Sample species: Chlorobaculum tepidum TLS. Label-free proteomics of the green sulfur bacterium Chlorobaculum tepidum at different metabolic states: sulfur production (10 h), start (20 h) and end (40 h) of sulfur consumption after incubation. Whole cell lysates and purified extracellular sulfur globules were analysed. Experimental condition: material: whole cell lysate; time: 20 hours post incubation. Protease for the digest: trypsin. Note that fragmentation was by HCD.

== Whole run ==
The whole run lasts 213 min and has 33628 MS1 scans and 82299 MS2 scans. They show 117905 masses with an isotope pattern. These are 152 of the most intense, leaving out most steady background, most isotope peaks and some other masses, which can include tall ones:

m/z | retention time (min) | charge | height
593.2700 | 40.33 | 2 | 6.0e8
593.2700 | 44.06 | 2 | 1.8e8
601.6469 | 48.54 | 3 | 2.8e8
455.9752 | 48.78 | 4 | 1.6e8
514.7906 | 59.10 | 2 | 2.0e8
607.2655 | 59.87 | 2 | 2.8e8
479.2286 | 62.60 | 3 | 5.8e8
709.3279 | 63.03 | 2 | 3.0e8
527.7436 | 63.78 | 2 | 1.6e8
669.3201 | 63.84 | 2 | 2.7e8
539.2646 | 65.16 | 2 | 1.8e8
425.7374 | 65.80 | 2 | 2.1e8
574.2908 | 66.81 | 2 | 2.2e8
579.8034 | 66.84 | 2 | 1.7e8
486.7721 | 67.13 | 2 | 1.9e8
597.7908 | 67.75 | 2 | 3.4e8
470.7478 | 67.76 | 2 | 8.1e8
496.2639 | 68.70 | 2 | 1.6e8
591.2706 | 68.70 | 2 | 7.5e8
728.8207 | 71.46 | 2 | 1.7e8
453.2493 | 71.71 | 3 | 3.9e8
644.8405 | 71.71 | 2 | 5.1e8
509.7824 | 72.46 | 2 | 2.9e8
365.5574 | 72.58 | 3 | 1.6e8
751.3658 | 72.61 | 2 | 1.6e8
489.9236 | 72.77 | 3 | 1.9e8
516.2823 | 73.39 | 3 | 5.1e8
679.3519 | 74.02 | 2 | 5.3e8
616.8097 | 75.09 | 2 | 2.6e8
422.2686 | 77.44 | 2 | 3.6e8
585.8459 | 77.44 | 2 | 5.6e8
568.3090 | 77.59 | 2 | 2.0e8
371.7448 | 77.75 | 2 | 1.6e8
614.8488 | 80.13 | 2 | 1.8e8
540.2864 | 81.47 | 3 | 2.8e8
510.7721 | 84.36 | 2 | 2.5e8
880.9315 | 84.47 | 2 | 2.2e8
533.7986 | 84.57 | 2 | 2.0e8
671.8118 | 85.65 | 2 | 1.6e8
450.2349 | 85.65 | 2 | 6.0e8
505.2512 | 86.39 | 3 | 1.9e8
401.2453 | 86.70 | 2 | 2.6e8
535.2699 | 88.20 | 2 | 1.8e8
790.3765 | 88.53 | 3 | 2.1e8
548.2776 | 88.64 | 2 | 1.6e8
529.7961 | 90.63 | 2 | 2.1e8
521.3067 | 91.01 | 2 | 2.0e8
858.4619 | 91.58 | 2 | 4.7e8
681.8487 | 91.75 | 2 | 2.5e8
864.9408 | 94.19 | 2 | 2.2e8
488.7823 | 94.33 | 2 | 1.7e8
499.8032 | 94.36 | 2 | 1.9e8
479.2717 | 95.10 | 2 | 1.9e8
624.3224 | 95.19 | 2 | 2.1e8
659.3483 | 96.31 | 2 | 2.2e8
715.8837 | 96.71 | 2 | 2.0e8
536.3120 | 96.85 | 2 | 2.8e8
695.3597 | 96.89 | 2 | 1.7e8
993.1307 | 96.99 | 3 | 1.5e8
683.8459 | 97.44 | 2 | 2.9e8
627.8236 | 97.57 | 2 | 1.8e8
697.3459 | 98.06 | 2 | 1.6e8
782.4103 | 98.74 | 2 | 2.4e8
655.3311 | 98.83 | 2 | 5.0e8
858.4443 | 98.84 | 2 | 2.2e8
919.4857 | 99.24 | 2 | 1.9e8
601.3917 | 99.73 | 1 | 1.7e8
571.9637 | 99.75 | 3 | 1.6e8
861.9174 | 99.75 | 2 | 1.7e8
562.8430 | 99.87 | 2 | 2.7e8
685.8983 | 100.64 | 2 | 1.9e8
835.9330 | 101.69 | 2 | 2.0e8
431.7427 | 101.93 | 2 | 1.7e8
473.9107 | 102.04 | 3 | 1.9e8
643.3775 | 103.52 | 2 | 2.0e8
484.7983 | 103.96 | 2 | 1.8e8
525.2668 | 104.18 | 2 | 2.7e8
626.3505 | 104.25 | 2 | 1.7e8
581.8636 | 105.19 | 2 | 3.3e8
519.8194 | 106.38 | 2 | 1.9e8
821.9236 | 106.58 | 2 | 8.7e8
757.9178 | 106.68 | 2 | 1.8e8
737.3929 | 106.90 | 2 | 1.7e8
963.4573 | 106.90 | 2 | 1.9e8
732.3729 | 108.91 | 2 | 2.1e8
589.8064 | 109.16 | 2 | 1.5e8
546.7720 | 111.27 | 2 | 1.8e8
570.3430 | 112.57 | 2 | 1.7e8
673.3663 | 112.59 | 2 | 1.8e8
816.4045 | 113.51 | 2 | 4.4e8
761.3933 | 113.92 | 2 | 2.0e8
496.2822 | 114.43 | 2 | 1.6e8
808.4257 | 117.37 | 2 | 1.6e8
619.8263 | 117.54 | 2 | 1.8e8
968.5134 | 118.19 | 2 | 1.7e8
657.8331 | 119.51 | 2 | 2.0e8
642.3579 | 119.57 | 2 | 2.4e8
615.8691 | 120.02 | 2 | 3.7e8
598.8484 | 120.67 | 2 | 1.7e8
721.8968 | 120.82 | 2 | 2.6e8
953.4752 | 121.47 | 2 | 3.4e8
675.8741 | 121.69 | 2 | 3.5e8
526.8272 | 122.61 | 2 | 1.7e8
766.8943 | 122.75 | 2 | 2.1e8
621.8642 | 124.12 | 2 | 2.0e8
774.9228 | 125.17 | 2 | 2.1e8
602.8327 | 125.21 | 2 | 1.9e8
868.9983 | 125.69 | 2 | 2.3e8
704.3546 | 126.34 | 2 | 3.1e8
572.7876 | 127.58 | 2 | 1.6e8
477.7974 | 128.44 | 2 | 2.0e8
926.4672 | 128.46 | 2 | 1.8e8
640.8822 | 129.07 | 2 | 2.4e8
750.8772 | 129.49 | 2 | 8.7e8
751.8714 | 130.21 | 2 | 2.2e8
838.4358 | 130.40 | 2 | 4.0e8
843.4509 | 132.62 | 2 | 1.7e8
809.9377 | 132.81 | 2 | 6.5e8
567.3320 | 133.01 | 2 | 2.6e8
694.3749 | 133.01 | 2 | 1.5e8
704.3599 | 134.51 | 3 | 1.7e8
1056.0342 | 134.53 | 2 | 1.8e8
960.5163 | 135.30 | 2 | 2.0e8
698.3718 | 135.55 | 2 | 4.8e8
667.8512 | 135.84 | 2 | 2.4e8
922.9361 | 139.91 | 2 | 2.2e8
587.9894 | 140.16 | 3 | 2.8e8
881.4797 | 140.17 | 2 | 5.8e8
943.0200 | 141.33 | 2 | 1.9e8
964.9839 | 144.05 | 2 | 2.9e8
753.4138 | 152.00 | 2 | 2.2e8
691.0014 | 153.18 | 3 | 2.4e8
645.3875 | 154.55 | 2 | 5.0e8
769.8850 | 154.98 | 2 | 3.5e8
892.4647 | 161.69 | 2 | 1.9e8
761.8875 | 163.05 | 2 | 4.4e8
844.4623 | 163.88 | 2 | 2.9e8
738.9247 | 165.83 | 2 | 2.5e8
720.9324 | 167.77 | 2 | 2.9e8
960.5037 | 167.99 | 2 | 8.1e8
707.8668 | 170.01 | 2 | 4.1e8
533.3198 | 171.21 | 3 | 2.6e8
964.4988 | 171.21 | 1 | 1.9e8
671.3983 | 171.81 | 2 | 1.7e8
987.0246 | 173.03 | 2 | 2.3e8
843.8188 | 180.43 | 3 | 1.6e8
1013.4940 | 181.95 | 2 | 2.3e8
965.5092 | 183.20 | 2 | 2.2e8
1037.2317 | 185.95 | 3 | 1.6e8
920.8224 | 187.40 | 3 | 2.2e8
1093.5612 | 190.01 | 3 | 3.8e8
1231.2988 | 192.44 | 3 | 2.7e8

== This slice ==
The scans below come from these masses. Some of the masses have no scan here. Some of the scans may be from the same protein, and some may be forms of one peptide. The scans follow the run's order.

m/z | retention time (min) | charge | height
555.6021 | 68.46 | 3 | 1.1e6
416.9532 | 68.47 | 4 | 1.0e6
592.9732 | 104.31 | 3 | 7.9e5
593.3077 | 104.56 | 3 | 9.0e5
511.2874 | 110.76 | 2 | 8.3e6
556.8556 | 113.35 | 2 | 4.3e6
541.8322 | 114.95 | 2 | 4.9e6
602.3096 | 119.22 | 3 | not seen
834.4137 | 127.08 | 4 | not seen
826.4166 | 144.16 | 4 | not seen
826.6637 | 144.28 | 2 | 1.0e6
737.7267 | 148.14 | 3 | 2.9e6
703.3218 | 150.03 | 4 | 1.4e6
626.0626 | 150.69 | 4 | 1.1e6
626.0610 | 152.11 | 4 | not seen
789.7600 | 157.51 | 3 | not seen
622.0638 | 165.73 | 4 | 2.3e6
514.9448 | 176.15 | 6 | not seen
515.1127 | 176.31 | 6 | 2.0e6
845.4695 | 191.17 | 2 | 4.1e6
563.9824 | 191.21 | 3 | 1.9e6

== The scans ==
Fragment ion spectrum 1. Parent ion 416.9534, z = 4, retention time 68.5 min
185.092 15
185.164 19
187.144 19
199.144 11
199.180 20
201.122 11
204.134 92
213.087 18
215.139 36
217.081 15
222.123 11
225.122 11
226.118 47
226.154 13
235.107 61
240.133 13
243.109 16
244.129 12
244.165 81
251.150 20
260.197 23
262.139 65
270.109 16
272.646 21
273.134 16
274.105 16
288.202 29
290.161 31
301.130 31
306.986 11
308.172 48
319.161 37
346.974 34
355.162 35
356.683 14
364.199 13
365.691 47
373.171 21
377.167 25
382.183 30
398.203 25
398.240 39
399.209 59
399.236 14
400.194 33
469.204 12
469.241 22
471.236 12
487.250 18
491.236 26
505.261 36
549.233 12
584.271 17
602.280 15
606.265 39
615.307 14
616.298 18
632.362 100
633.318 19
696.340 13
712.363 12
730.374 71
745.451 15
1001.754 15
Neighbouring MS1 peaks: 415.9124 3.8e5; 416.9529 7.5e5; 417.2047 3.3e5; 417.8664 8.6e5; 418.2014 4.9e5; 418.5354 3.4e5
Fragment assignments:
mz,ion
262.14,y2
377.17,y3
505.26,y4
633.32,y5
730.37,y6
365.69,y6(2+)
244.13,y6(3+)
308.17,b3
471.24,b4
487.25,y4-H2O
615.31,y5-H2O
616.30,y5-NH3
712.36,y6-H2O
356.68,y6-H2O(2+)
290.16,b3-H2O
469.24,internal-PQKD
584.27,internal-PQKDD
Plausible peptides:
  GLHYTTDFPQKDDK (confidence 99%)
From: L-aspartate oxidase (nadB, Q8KEX1)

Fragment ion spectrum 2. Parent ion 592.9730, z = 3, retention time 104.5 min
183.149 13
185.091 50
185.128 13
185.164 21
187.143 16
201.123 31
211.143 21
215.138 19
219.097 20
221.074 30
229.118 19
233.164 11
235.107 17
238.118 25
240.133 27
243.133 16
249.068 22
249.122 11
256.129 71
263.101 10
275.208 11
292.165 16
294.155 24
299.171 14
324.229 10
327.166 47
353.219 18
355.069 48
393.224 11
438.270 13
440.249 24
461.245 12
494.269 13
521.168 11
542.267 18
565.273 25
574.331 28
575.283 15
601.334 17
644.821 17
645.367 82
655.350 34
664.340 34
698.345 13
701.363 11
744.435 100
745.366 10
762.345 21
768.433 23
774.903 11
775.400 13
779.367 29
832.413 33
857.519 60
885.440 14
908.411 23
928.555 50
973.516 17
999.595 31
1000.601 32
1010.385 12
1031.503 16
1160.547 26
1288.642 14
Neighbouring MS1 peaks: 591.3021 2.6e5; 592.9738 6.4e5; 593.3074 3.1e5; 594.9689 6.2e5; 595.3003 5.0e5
Fragment assignments:
mz,ion
275.21,y2
438.27,y3
601.33,y4
1031.50,y8
1160.55,y9
1288.64,y10
644.82,y10(2+)
701.36,y11(2+)
774.90,y12(2+)
832.41,y13(2+)
229.12,b2
655.35,y5-NH3
885.44,y7-NH3
201.12,a2
775.40,y12(2+) isotope
Plausible peptides:
  IDFLKEETEAYYKK (confidence 99%)
From: L-aspartate oxidase (nadB, Q8KEX1)

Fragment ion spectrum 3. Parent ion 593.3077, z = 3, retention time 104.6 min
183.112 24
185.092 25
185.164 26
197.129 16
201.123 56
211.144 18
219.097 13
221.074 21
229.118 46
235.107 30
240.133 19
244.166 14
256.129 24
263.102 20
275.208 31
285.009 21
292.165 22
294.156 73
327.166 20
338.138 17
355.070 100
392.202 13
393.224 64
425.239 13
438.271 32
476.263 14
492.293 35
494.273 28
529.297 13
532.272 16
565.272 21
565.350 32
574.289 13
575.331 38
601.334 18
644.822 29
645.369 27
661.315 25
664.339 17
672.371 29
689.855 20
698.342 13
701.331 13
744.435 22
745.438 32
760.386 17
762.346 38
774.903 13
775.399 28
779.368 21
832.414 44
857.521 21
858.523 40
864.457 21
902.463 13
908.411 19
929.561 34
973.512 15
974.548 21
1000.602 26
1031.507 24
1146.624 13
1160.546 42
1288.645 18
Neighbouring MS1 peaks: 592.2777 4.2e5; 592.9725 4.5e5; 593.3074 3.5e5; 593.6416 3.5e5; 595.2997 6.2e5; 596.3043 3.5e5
Fragment assignments:
mz,ion
275.21,y2
438.27,y3
601.33,y4
672.37,y5
902.46,y7
1031.51,y8
1160.55,y9
1288.65,y10
644.82,y10(2+)
774.90,y12(2+)
832.41,y13(2+)
229.12,b2
392.20,y6-H2O(2+)
661.32,b11-H2O(2+)
201.12,a2
775.40,y12(2+) isotope
Plausible peptides:
  IDFLKEETEAYYKK isolated at M+1 (confidence 99%)
From: L-aspartate oxidase (nadB, Q8KEX1)

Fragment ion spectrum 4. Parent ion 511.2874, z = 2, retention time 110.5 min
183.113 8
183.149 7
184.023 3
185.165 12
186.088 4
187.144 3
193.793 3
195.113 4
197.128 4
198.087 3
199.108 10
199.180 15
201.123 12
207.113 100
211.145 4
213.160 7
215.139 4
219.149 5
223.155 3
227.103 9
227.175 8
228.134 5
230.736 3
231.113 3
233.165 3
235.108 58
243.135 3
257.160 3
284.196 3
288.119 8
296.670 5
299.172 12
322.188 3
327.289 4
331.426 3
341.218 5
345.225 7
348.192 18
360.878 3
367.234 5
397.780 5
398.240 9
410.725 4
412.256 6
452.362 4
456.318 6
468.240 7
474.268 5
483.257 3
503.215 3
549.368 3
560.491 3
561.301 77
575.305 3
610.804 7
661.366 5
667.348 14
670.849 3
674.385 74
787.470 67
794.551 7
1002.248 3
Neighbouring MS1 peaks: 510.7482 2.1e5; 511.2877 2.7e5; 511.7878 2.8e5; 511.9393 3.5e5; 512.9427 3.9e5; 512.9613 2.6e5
Fragment assignments:
mz,ion
345.23,y3
474.27,y4
561.30,y5
674.39,y6
787.47,y7
235.11,b2
348.19,b3
257.16,y2-NH3
207.11,a2
183.11,internal-IS-H2O
199.18,internal-LI-CO
201.12,internal-IS
227.18,internal-LI
288.12,internal-SEA
Plausible peptides:
  SFLISEAVR (confidence 99%)
From: L-aspartate oxidase (nadB, Q8KEX1)

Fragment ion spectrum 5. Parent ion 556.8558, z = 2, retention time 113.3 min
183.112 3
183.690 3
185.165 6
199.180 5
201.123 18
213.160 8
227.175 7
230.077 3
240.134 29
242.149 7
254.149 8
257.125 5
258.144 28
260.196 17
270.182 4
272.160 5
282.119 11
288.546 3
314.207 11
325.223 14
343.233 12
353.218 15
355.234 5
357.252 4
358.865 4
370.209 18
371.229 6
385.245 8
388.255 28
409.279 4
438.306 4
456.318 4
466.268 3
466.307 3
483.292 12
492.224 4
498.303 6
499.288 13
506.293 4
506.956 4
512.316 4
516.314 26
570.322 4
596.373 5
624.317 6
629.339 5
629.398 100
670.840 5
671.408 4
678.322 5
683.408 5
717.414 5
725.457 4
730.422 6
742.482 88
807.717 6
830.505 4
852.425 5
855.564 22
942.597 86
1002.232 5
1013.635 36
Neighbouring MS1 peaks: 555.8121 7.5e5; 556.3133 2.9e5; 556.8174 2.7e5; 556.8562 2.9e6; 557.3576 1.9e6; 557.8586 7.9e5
Fragment assignments:
mz,ion
260.20,y2
388.26,y4
516.31,y5
629.40,y6
742.48,y7
855.56,y8
942.60,y9
1013.64,y10
258.14,b3
371.23,b4
725.46,b7
314.21,y3-NH3
499.29,y5-NH3
240.13,b3-H2O
353.22,b4-H2O
466.31,b5-H2O
343.23,a4
183.11,internal-SL-H2O
199.18,internal-LI-CO
201.12,internal-SL
227.18,internal-LI
242.15,internal-IQ
254.15,internal-ASL-H2O
257.13,internal-QGA
272.16,internal-ASL
355.23,internal-IIQ
370.21,internal-IQGA
385.25,internal-ASLI
Plausible peptides:
  VASLIIQGAIK (confidence 99%)
From: L-aspartate oxidase (nadB, Q8KEX1)

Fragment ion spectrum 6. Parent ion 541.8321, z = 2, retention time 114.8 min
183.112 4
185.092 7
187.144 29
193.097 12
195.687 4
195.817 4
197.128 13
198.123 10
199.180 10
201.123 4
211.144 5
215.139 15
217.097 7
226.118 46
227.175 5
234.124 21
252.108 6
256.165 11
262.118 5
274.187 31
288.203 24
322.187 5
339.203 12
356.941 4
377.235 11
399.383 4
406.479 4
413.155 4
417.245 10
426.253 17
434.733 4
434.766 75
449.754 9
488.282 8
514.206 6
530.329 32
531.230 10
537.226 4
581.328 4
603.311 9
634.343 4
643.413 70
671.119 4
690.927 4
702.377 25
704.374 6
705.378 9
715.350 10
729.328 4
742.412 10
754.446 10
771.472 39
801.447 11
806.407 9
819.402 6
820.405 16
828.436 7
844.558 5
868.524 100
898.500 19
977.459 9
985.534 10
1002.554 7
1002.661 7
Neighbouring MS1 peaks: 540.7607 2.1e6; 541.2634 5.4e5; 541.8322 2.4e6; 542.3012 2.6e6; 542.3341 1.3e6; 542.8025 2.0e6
Fragment assignments:
mz,ion
288.20,y2
417.25,y3
530.33,y4
643.41,y5
771.47,y6
868.52,y7
434.77,y7(2+)
215.14,b2
754.45,y6-NH3
377.24,y6-H2O(2+)
426.25,y7-NH3(2+)
197.13,b2-H2O
187.14,a2
198.12,internal-PQ-CO
199.18,internal-II-CO
226.12,internal-PQ
227.18,internal-II
339.20,internal-PQI
581.33,internal-PQIIE
Plausible peptides:
  ITPQIIELR (confidence 99%)
From: L-aspartate oxidase (nadB, Q8KEX1)

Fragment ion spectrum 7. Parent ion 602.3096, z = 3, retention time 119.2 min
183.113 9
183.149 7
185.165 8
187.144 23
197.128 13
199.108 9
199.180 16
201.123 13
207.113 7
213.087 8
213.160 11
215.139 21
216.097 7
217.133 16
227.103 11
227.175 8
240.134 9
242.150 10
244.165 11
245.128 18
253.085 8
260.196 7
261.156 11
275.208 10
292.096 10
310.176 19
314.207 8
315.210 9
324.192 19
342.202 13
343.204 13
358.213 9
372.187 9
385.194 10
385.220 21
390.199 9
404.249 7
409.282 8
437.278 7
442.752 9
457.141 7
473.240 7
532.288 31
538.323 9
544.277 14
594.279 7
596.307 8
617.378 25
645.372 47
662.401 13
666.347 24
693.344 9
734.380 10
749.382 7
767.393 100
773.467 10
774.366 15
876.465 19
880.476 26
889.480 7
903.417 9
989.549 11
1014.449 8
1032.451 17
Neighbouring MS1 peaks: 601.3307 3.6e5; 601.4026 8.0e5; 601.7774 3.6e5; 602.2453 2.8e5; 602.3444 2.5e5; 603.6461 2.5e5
Fragment assignments:
mz,ion
310.18,y2
473.24,y3
544.28,y4
774.37,y6
903.42,y7
1032.45,y8
385.22,b3
532.29,b4
645.37,b5
773.47,b6
1014.45,y8-H2O
442.75,b7-H2O(2+)
617.38,a5
596.31,p-H2O(3+)
Plausible peptides:
  RIDFLKEETEAYYK (confidence 99%)
From: L-aspartate oxidase (nadB, Q8KEX1)

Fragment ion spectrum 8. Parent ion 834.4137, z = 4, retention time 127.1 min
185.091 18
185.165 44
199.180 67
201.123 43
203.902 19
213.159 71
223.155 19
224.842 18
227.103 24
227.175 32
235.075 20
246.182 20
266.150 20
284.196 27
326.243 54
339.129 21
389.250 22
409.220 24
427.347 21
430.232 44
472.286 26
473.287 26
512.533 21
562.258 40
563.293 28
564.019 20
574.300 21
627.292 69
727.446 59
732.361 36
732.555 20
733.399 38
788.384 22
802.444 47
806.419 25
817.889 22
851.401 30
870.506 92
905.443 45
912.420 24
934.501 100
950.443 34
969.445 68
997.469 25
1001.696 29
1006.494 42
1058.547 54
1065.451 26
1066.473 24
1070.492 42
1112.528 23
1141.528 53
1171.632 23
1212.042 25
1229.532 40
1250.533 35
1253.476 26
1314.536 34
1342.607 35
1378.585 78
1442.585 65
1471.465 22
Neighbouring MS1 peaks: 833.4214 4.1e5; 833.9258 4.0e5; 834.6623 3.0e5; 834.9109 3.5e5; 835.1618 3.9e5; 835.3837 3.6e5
Fragment assignments:
mz,ion
409.22,y3
627.29,y5
912.42,y8
969.45,y9
1070.49,y10
1141.53,y11
201.12,b2
563.29,b12(2+)
733.40,y7-CH4SO
905.44,y9-CH4SO
1006.49,y10-CH4SO
562.26,y11-H2O(2+)
Plausible peptides:
  VTM[Oxidation]VASGGLGHVYLHTTNPEIATGDGIAM[Oxidation]AYR (confidence 90%)
From: L-aspartate oxidase (nadB, Q8KEX1)

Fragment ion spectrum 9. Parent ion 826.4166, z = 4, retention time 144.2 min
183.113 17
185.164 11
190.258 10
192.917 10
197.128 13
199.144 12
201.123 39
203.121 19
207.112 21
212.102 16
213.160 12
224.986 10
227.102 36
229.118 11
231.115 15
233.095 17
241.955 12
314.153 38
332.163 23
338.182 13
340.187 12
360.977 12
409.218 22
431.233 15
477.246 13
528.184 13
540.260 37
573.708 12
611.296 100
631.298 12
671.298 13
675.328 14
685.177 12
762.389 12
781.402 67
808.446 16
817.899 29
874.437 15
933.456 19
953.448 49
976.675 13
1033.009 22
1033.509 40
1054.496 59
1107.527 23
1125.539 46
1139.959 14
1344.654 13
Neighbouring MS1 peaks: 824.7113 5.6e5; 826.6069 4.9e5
Fragment assignments:
mz,ion
338.18,y2
409.22,y3
540.26,y4
611.30,y5
781.40,y7
953.45,y9
1054.50,y10
1125.54,y11
201.12,b2
332.16,b3
431.23,b4
1033.01,b20(2+)
1107.53,y11-H2O
675.33,y13-H2O(2+)
183.11,b2-H2O
314.15,b3-H2O
203.12,internal-MV-CO
212.10,internal-NP
227.10,internal-PE
231.12,internal-MV
233.10,internal-TM
340.19,internal-PEI
1033.51,b20(2+) isotope
Plausible peptides:
  VTMVASGGLGHVYLHTTNPEIATGDGIAMAYR (confidence 90%)
From: L-aspartate oxidase (nadB, Q8KEX1)

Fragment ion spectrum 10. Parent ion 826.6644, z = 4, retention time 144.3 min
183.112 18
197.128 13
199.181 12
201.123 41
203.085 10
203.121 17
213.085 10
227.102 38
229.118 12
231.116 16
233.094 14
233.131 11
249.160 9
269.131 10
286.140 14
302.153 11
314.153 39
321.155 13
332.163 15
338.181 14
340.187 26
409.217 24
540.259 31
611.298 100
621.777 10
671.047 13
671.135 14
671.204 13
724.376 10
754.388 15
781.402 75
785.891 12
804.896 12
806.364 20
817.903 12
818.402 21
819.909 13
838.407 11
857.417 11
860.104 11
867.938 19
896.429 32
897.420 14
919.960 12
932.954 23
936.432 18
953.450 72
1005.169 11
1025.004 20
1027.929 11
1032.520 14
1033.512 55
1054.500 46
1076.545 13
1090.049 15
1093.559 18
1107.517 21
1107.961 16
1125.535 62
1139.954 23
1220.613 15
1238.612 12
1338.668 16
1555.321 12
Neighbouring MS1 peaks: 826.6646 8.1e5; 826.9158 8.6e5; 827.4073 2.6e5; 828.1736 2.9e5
Fragment assignments:
mz,ion
338.18,y2
409.22,y3
540.26,y4
611.30,y5
724.38,y6
781.40,y7
896.43,y8
953.45,y9
1054.50,y10
1125.54,y11
1238.61,y12
201.12,b2
332.16,b3
919.96,b18(2+)
321.16,y2-NH3
936.43,y9-NH3
1107.52,y11-H2O
1220.61,y12-H2O
183.11,b2-H2O
314.15,b3-H2O
203.09,internal-AM
203.12,internal-MV-CO
227.10,internal-PE
231.12,internal-MV
233.09,internal-TM
286.14,internal-DGI
302.15,internal-MVA
340.19,internal-PEI
Plausible peptides:
  VTMVASGGLGHVYLHTTNPEIATGDGIAMAYR isolated at M+1 (confidence 85%)
  VTMVASGGLGHVYLHTTN[Deamidated]PEIATGDGIAMAYR (confidence 5%)
From: L-aspartate oxidase (nadB, Q8KEX1)

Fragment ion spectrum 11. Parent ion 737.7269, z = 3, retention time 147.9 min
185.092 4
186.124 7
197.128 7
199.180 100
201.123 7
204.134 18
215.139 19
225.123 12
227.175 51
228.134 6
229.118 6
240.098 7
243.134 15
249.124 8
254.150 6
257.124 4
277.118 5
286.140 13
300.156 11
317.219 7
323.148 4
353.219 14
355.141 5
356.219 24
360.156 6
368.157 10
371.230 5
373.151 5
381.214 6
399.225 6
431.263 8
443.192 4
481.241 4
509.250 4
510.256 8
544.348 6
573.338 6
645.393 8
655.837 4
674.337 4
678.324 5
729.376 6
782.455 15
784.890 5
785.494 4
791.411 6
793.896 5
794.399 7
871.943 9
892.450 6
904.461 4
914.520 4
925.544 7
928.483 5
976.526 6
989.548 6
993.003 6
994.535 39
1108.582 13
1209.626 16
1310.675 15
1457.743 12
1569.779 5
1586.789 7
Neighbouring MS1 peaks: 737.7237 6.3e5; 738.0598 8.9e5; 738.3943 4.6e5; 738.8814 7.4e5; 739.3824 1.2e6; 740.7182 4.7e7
Fragment assignments:
mz,ion
204.13,y2
317.22,y3
431.26,y4
544.35,y5
645.39,y6
782.46,y7
994.54,y9
1108.58,y10
1209.63,y11
1310.68,y12
655.84,y12(2+)
1457.74,y13
729.38,y13(2+)
1586.79,y14
793.90,y14(2+)
871.94,y16(2+)
928.48,y17(2+)
993.00,y18(2+)
227.18,b2
356.22,b3
186.12,y2-H2O
976.53,y9-H2O
784.89,y14-H2O(2+)
199.18,a2
197.13,internal-TL-H2O
201.12,internal-VE-CO
215.14,internal-TL
225.12,internal-IE-H2O
228.13,internal-LN
229.12,internal-VE
243.13,internal-IE
249.12,internal-FT
277.12,internal-EF
286.14,internal-GVE
300.16,internal-ELG
399.23,internal-ELGV
678.32,internal-PDHTLN
794.40,y14(2+) isotope
Plausible peptides:
  LIELGVEFTTNPDHTLNLGK (confidence 99%)
From: L-aspartate oxidase (nadB, Q8KEX1)

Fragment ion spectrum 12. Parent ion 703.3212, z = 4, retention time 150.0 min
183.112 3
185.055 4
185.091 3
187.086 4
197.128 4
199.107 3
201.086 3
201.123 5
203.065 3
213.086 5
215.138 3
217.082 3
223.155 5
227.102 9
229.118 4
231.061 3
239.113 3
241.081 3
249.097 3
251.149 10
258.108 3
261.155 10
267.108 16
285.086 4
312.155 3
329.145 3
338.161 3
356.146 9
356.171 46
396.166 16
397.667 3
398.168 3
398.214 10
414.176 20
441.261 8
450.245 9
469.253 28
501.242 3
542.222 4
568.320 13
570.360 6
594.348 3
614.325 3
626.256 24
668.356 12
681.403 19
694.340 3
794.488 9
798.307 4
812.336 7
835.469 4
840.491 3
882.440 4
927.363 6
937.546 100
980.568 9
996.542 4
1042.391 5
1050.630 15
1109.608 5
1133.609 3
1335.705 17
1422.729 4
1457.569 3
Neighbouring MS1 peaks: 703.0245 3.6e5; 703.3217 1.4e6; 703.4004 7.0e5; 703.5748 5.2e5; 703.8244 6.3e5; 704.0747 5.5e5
Fragment assignments:
mz,ion
261.16,y2
398.21,y3
469.25,y4
568.32,y5
681.40,y6
794.49,y7
980.57,y8
1109.61,y9
1335.71,y11
668.36,y11(2+)
1422.73,y12
267.11,b2
414.18,b3
626.26,b5
812.34,b6
927.36,b7
1042.39,b8
249.10,b2-H2O
396.17,b3-H2O
397.67,b6-H2O(2+)
1457.57,b13-H2O
239.11,a2
185.06,internal-DS-H2O
185.09,internal-SP
199.11,internal-PE-CO
203.07,internal-DS
213.09,internal-PD
227.10,internal-PE
231.06,internal-DD
356.15,internal-PEE
542.22,internal-PEEW
Plausible peptides:
  HEFPDWDDSGTTSPEEWILVAHNK (confidence 99%)
From: L-aspartate oxidase (nadB, Q8KEX1)
Likely also present: FAHLPLLLNPDR [z=2] - b3 356.17, y4 501.24, y5 614.33, y7 840.49, y8 937.55, y9 1050.63

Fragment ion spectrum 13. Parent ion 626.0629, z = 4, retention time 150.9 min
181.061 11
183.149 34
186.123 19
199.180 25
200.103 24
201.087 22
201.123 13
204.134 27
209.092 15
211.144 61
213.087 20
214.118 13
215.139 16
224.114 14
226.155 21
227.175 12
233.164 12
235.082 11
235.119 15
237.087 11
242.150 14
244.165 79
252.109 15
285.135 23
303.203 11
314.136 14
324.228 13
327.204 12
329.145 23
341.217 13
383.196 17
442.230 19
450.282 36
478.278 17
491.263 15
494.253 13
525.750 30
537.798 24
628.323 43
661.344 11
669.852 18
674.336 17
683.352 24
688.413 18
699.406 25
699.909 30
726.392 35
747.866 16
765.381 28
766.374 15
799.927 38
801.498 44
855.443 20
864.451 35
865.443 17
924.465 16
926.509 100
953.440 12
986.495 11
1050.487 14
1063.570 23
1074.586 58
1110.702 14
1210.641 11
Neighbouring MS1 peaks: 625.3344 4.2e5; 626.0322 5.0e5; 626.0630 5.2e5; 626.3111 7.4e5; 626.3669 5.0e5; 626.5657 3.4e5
Fragment assignments:
mz,ion
244.17,y2
926.51,y8
1063.57,y9
1210.64,y10
669.85,y11(2+)
726.39,y12(2+)
799.93,y13(2+)
864.45,y14(2+)
200.10,b3
329.15,b4
442.23,b5
226.16,y2-H2O
661.34,y11-NH3(2+)
855.44,y14-H2O(2+)
683.35,internal-PTSLFH
Plausible peptides:
  AGAEIANM[Oxidation]EFIQFHPTSLFHPK (confidence 99%)
From: L-aspartate oxidase (nadB, Q8KEX1)

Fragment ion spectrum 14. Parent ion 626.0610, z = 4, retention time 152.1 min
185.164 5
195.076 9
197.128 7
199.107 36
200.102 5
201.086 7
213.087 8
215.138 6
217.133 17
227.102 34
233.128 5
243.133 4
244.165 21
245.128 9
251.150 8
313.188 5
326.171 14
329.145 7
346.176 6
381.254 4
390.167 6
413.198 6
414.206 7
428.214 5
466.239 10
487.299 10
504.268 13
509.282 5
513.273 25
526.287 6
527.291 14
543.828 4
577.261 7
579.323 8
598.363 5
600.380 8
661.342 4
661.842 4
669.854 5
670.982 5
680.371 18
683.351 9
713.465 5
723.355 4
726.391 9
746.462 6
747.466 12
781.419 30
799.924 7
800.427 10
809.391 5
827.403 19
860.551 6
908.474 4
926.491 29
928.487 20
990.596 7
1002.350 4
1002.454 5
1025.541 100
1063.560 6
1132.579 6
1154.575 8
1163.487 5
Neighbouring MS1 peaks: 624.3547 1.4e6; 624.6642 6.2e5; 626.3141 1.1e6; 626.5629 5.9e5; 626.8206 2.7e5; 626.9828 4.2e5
Same precursor as scan 13. Recurring here: scan 13's b3, b4, y2, y9, y11(2+), y12(2+) and y13(2+).
Fragment assignments:
mz,ion
244.17,y2
1063.56,y9
669.85,y11(2+)
726.39,y12(2+)
799.92,y13(2+)
200.10,b3
329.15,b4
661.34,y11-NH3(2+)
661.84,y11-NH3(2+) isotope
800.43,y13(2+) isotope
Plausible peptides:
  AGAEIANM[Oxidation]EFIQFHPTSLFHPK (confidence 90%)
From: L-aspartate oxidase (nadB, Q8KEX1)

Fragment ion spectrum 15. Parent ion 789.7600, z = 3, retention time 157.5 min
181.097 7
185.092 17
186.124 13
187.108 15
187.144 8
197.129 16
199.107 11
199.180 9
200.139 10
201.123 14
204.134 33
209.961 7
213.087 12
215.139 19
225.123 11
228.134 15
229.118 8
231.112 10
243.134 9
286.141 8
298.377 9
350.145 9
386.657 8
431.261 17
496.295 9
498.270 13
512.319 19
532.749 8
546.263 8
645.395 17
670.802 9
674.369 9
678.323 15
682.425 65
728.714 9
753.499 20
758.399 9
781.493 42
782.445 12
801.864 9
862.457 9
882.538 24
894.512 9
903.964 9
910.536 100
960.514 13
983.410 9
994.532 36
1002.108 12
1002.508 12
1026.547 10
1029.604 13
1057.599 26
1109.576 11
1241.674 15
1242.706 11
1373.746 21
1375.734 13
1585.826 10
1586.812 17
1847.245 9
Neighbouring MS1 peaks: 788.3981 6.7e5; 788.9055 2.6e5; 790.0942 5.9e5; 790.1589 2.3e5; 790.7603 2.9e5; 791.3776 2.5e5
Against scan 11, this peptide measures about 156.10 Da heavier. Shared peaks include that scan's y2, y4, y6, y7 and y9. Shifted by that mass: scan 11's b3 to 512.32 (b4 here).
Fragment assignments:
mz,ion
204.13,y2
431.26,y4
645.40,y6
782.45,y7
994.53,y9
512.32,b4
682.43,b6
781.49,b7
910.54,b8
1057.60,b9
1373.75,b12
1585.83,b14
186.12,y2-H2O
187.11,y2-NH3
753.50,a7
882.54,a8
1029.60,a9
185.09,internal-PD-CO
187.14,internal-TL-CO
197.13,internal-TL-H2O
200.14,internal-LN-CO
201.12,internal-VE-CO
213.09,internal-PD
215.14,internal-TL
225.12,internal-IE-H2O
228.13,internal-LN
229.12,internal-VE
243.13,internal-IE
286.14,internal-GVE
350.15,internal-PDH
678.32,internal-PDHTLN
Plausible peptides:
  RLIELGVEFTTNPDHTLNLGK (confidence 99%)
From: L-aspartate oxidase (nadB, Q8KEX1)

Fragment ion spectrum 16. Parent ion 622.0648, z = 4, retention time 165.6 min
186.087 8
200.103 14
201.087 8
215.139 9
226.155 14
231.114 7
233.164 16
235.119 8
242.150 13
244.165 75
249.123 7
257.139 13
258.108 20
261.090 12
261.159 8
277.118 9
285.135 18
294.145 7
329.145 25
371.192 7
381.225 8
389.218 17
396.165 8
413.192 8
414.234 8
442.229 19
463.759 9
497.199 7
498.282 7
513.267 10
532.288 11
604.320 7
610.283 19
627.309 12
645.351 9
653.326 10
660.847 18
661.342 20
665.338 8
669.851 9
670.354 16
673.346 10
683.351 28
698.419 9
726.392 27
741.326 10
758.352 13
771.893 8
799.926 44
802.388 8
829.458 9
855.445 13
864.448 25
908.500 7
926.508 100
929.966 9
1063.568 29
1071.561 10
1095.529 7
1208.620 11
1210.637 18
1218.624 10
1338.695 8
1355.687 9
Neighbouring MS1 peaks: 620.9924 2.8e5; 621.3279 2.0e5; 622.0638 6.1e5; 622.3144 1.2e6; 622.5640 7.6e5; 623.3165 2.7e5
Relative to scan 14, this peptide measures about 15.98 Da lighter. Recurring here: scan 14's b3, b4, y2, y9, y11(2+), y12(2+) and y13(2+).
Fragment assignments:
mz,ion
244.17,y2
381.23,y3
829.46,y7
926.51,y8
463.76,y8(2+)
1063.57,y9
532.29,y9(2+)
1210.64,y10
1338.70,y11
669.85,y11(2+)
726.39,y12(2+)
799.93,y13(2+)
864.45,y14(2+)
929.97,y15(2+)
200.10,b3
329.15,b4
442.23,b5
513.27,b6
627.31,b7
758.35,b8
226.16,y2-H2O
908.50,y8-H2O
660.85,y11-H2O(2+)
661.34,y11-NH3(2+)
855.45,y14-H2O(2+)
610.28,b7-NH3
741.33,b8-NH3
414.23,a5
186.09,internal-AN
201.09,internal-AE
233.16,internal-FI-CO
235.12,internal-HP
242.15,internal-IQ
249.12,internal-EF-CO
257.14,internal-FH-CO
258.11,internal-GAE
261.09,internal-ME
261.16,internal-FI
277.12,internal-EF
285.14,internal-FH
371.19,internal-GAEI
389.22,internal-FIQ
413.19,internal-QFH
683.35,internal-PTSLFH
Plausible peptides:
  AGAEIANMEFIQFHPTSLFHPK (confidence 99%)
From: L-aspartate oxidase (nadB, Q8KEX1)

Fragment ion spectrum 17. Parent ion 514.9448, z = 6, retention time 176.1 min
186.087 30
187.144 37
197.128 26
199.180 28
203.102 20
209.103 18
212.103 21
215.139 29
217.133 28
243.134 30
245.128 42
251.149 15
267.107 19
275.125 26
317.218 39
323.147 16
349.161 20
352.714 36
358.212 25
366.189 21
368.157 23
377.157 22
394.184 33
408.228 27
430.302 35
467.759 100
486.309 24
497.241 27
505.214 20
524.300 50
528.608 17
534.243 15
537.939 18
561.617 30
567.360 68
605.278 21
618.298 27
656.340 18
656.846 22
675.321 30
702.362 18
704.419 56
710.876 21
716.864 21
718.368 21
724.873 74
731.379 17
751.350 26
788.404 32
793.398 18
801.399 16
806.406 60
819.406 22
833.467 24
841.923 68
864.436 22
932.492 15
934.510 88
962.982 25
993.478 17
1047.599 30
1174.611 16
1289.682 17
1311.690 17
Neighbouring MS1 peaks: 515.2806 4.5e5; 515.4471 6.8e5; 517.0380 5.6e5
Fragment assignments:
mz,ion
317.22,y3
430.30,y4
567.36,y5
704.42,y6
352.71,y6(2+)
833.47,y7
934.51,y8
467.76,y8(2+)
1047.60,y9
524.30,y9(2+)
186.09,b2
394.18,b4
605.28,b6
718.37,b7
819.41,b8
932.49,b9
1174.61,b11
1311.69,b12
656.34,b12(2+)
724.87,b13(2+)
806.41,b14(2+)
537.94,b14(3+)
841.92,b15(2+)
561.62,b15(3+)
962.98,b17(2+)
408.23,y7-H2O(2+)
377.16,b4-NH3
801.40,b8-H2O
366.19,a4
187.14,internal-IT-CO
197.13,internal-IT-H2O
209.10,internal-AH
212.10,internal-PN
215.14,internal-IT
243.13,internal-LE
251.15,internal-HL
267.11,internal-EH
275.13,internal-HH
323.15,internal-NAH
349.16,internal-HPN
368.16,internal-TEH
505.21,internal-TEHH
656.85,b12(2+) isotope
Plausible peptides:
  ANAHPNITLLEHHYALELITEHHLGIK (confidence 99%)
From: L-aspartate oxidase (nadB, Q8KEX1)

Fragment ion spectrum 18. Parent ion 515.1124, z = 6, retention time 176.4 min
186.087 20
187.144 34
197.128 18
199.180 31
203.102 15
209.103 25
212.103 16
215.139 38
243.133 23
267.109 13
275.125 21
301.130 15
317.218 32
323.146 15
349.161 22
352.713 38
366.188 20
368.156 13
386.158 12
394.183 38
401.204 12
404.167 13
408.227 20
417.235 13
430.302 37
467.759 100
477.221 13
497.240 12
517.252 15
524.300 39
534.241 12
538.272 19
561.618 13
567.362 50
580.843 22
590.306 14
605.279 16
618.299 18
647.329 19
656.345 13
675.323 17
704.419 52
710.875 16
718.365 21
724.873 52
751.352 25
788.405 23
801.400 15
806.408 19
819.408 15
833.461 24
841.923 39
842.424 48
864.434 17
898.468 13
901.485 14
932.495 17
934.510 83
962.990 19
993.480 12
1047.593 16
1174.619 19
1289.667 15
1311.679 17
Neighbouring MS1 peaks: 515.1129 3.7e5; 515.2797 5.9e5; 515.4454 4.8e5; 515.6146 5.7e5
Fragment assignments:
mz,ion
317.22,y3
430.30,y4
567.36,y5
704.42,y6
352.71,y6(2+)
833.46,y7
417.24,y7(2+)
934.51,y8
467.76,y8(2+)
1047.59,y9
524.30,y9(2+)
580.84,y10(2+)
186.09,b2
394.18,b4
605.28,b6
718.37,b7
819.41,b8
932.50,b9
1174.62,b11
1311.68,b12
656.35,b12(2+)
724.87,b13(2+)
806.41,b14(2+)
841.92,b15(2+)
561.62,b15(3+)
898.47,b16(2+)
962.99,b17(2+)
408.23,y7-H2O(2+)
801.40,b8-H2O
401.20,b8-H2O(2+)
366.19,a4
187.14,internal-IT-CO
197.13,internal-IT-H2O
209.10,internal-AH
212.10,internal-PN
215.14,internal-IT
243.13,internal-LE
267.11,internal-EH
275.13,internal-HH
301.13,internal-HY
323.15,internal-NAH
349.16,internal-HPN
368.16,internal-TEH
386.16,internal-EHH-H2O
404.17,internal-EHH
517.25,internal-LEHH
842.42,b15(2+) isotope
Plausible peptides:
  ANAHPNITLLEHHYALELITEHHLGIK isolated at M+1 (confidence 99%)
From: L-aspartate oxidase (nadB, Q8KEX1)

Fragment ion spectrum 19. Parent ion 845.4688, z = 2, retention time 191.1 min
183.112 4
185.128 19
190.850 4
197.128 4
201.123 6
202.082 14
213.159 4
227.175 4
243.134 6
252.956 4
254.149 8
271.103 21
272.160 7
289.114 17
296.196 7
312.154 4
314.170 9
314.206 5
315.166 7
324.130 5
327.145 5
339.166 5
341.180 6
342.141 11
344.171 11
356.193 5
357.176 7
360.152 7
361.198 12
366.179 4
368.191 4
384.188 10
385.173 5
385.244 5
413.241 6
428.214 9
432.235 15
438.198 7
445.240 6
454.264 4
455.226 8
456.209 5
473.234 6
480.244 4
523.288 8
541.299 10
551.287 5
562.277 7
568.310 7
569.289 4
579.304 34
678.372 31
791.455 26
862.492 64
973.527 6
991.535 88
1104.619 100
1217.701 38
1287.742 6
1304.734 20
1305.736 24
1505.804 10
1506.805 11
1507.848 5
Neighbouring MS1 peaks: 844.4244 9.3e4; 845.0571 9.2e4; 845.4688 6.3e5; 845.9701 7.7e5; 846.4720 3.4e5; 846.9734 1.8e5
Fragment assignments:
mz,ion
361.20,y2
432.24,y3
579.30,y4
678.37,y5
791.46,y6
862.49,y7
991.54,y8
1104.62,y9
1217.70,y10
1304.73,y11
1505.80,y13
185.13,b2
272.16,b3
473.23,b5
344.17,y2-NH3
562.28,y4-NH3
973.53,y8-H2O
254.15,b3-H2O
368.19,b4-H2O
455.23,b5-H2O
456.21,b5-NH3
568.31,b6-H2O
569.29,b6-NH3
445.24,a5
183.11,internal-SL-H2O
201.12,internal-SL
202.08,internal-SN
213.16,internal-LV
227.18,internal-LL
243.13,internal-LE
271.10,internal-SNS-H2O
289.11,internal-SNS
296.20,internal-SLL-H2O
314.17,internal-LEA
314.21,internal-SLL
315.17,internal-NSL
360.15,internal-ASNS
413.24,internal-EALV
1305.74,y11 isotope
1506.81,y13 isotope
Plausible peptides:
  LASNSLLEALVFAWR (confidence 99%)
From: L-aspartate oxidase (nadB, Q8KEX1)

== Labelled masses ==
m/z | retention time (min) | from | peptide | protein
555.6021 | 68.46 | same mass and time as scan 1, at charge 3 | GLHYTTDFPQKDDK | nadB
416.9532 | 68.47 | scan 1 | GLHYTTDFPQKDDK | nadB
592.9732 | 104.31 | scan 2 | IDFLKEETEAYYKK | nadB
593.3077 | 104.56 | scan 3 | IDFLKEETEAYYKK isolated at M+1 | nadB
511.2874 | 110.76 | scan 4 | SFLISEAVR | nadB
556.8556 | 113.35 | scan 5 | VASLIIQGAIK | nadB
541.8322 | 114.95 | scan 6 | ITPQIIELR | nadB
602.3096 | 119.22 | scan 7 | RIDFLKEETEAYYK | nadB
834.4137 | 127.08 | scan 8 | VTM[Oxidation]VASGGLGHVYLHTTNPEIATGDGIAM[Oxidation]AYR | nadB
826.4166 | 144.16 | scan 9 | VTMVASGGLGHVYLHTTNPEIATGDGIAMAYR | nadB
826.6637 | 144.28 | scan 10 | VTMVASGGLGHVYLHTTNPEIATGDGIAMAYR isolated at M+1 | nadB
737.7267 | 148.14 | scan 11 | LIELGVEFTTNPDHTLNLGK | nadB
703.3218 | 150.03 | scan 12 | HEFPDWDDSGTTSPEEWILVAHNK | nadB
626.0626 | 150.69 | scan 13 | AGAEIANM[Oxidation]EFIQFHPTSLFHPK | nadB
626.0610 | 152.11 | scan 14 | AGAEIANM[Oxidation]EFIQFHPTSLFHPK | nadB
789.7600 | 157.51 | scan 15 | RLIELGVEFTTNPDHTLNLGK | nadB
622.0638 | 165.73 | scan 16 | AGAEIANMEFIQFHPTSLFHPK | nadB
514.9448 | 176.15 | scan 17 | ANAHPNITLLEHHYALELITEHHLGIK | nadB
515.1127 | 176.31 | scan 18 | ANAHPNITLLEHHYALELITEHHLGIK isolated at M+1 | nadB
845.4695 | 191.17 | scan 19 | LASNSLLEALVFAWR | nadB
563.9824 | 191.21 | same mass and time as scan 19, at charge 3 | LASNSLLEALVFAWR | nadB

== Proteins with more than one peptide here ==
- Scans 1, 2, 3, 4, 5, 6, 7, 8, 9, 10, 11, 12, 13, 14, 15, 16, 17, 18 and 19: 13 peptides of L-aspartate oxidase (nadB, Q8KEX1). These scans cover residues 94-114, 142-168, 194-247, 250-258, 382-396, 412-435, 461-475, 478-486, 491-501 and 507-520 of its 531 residues.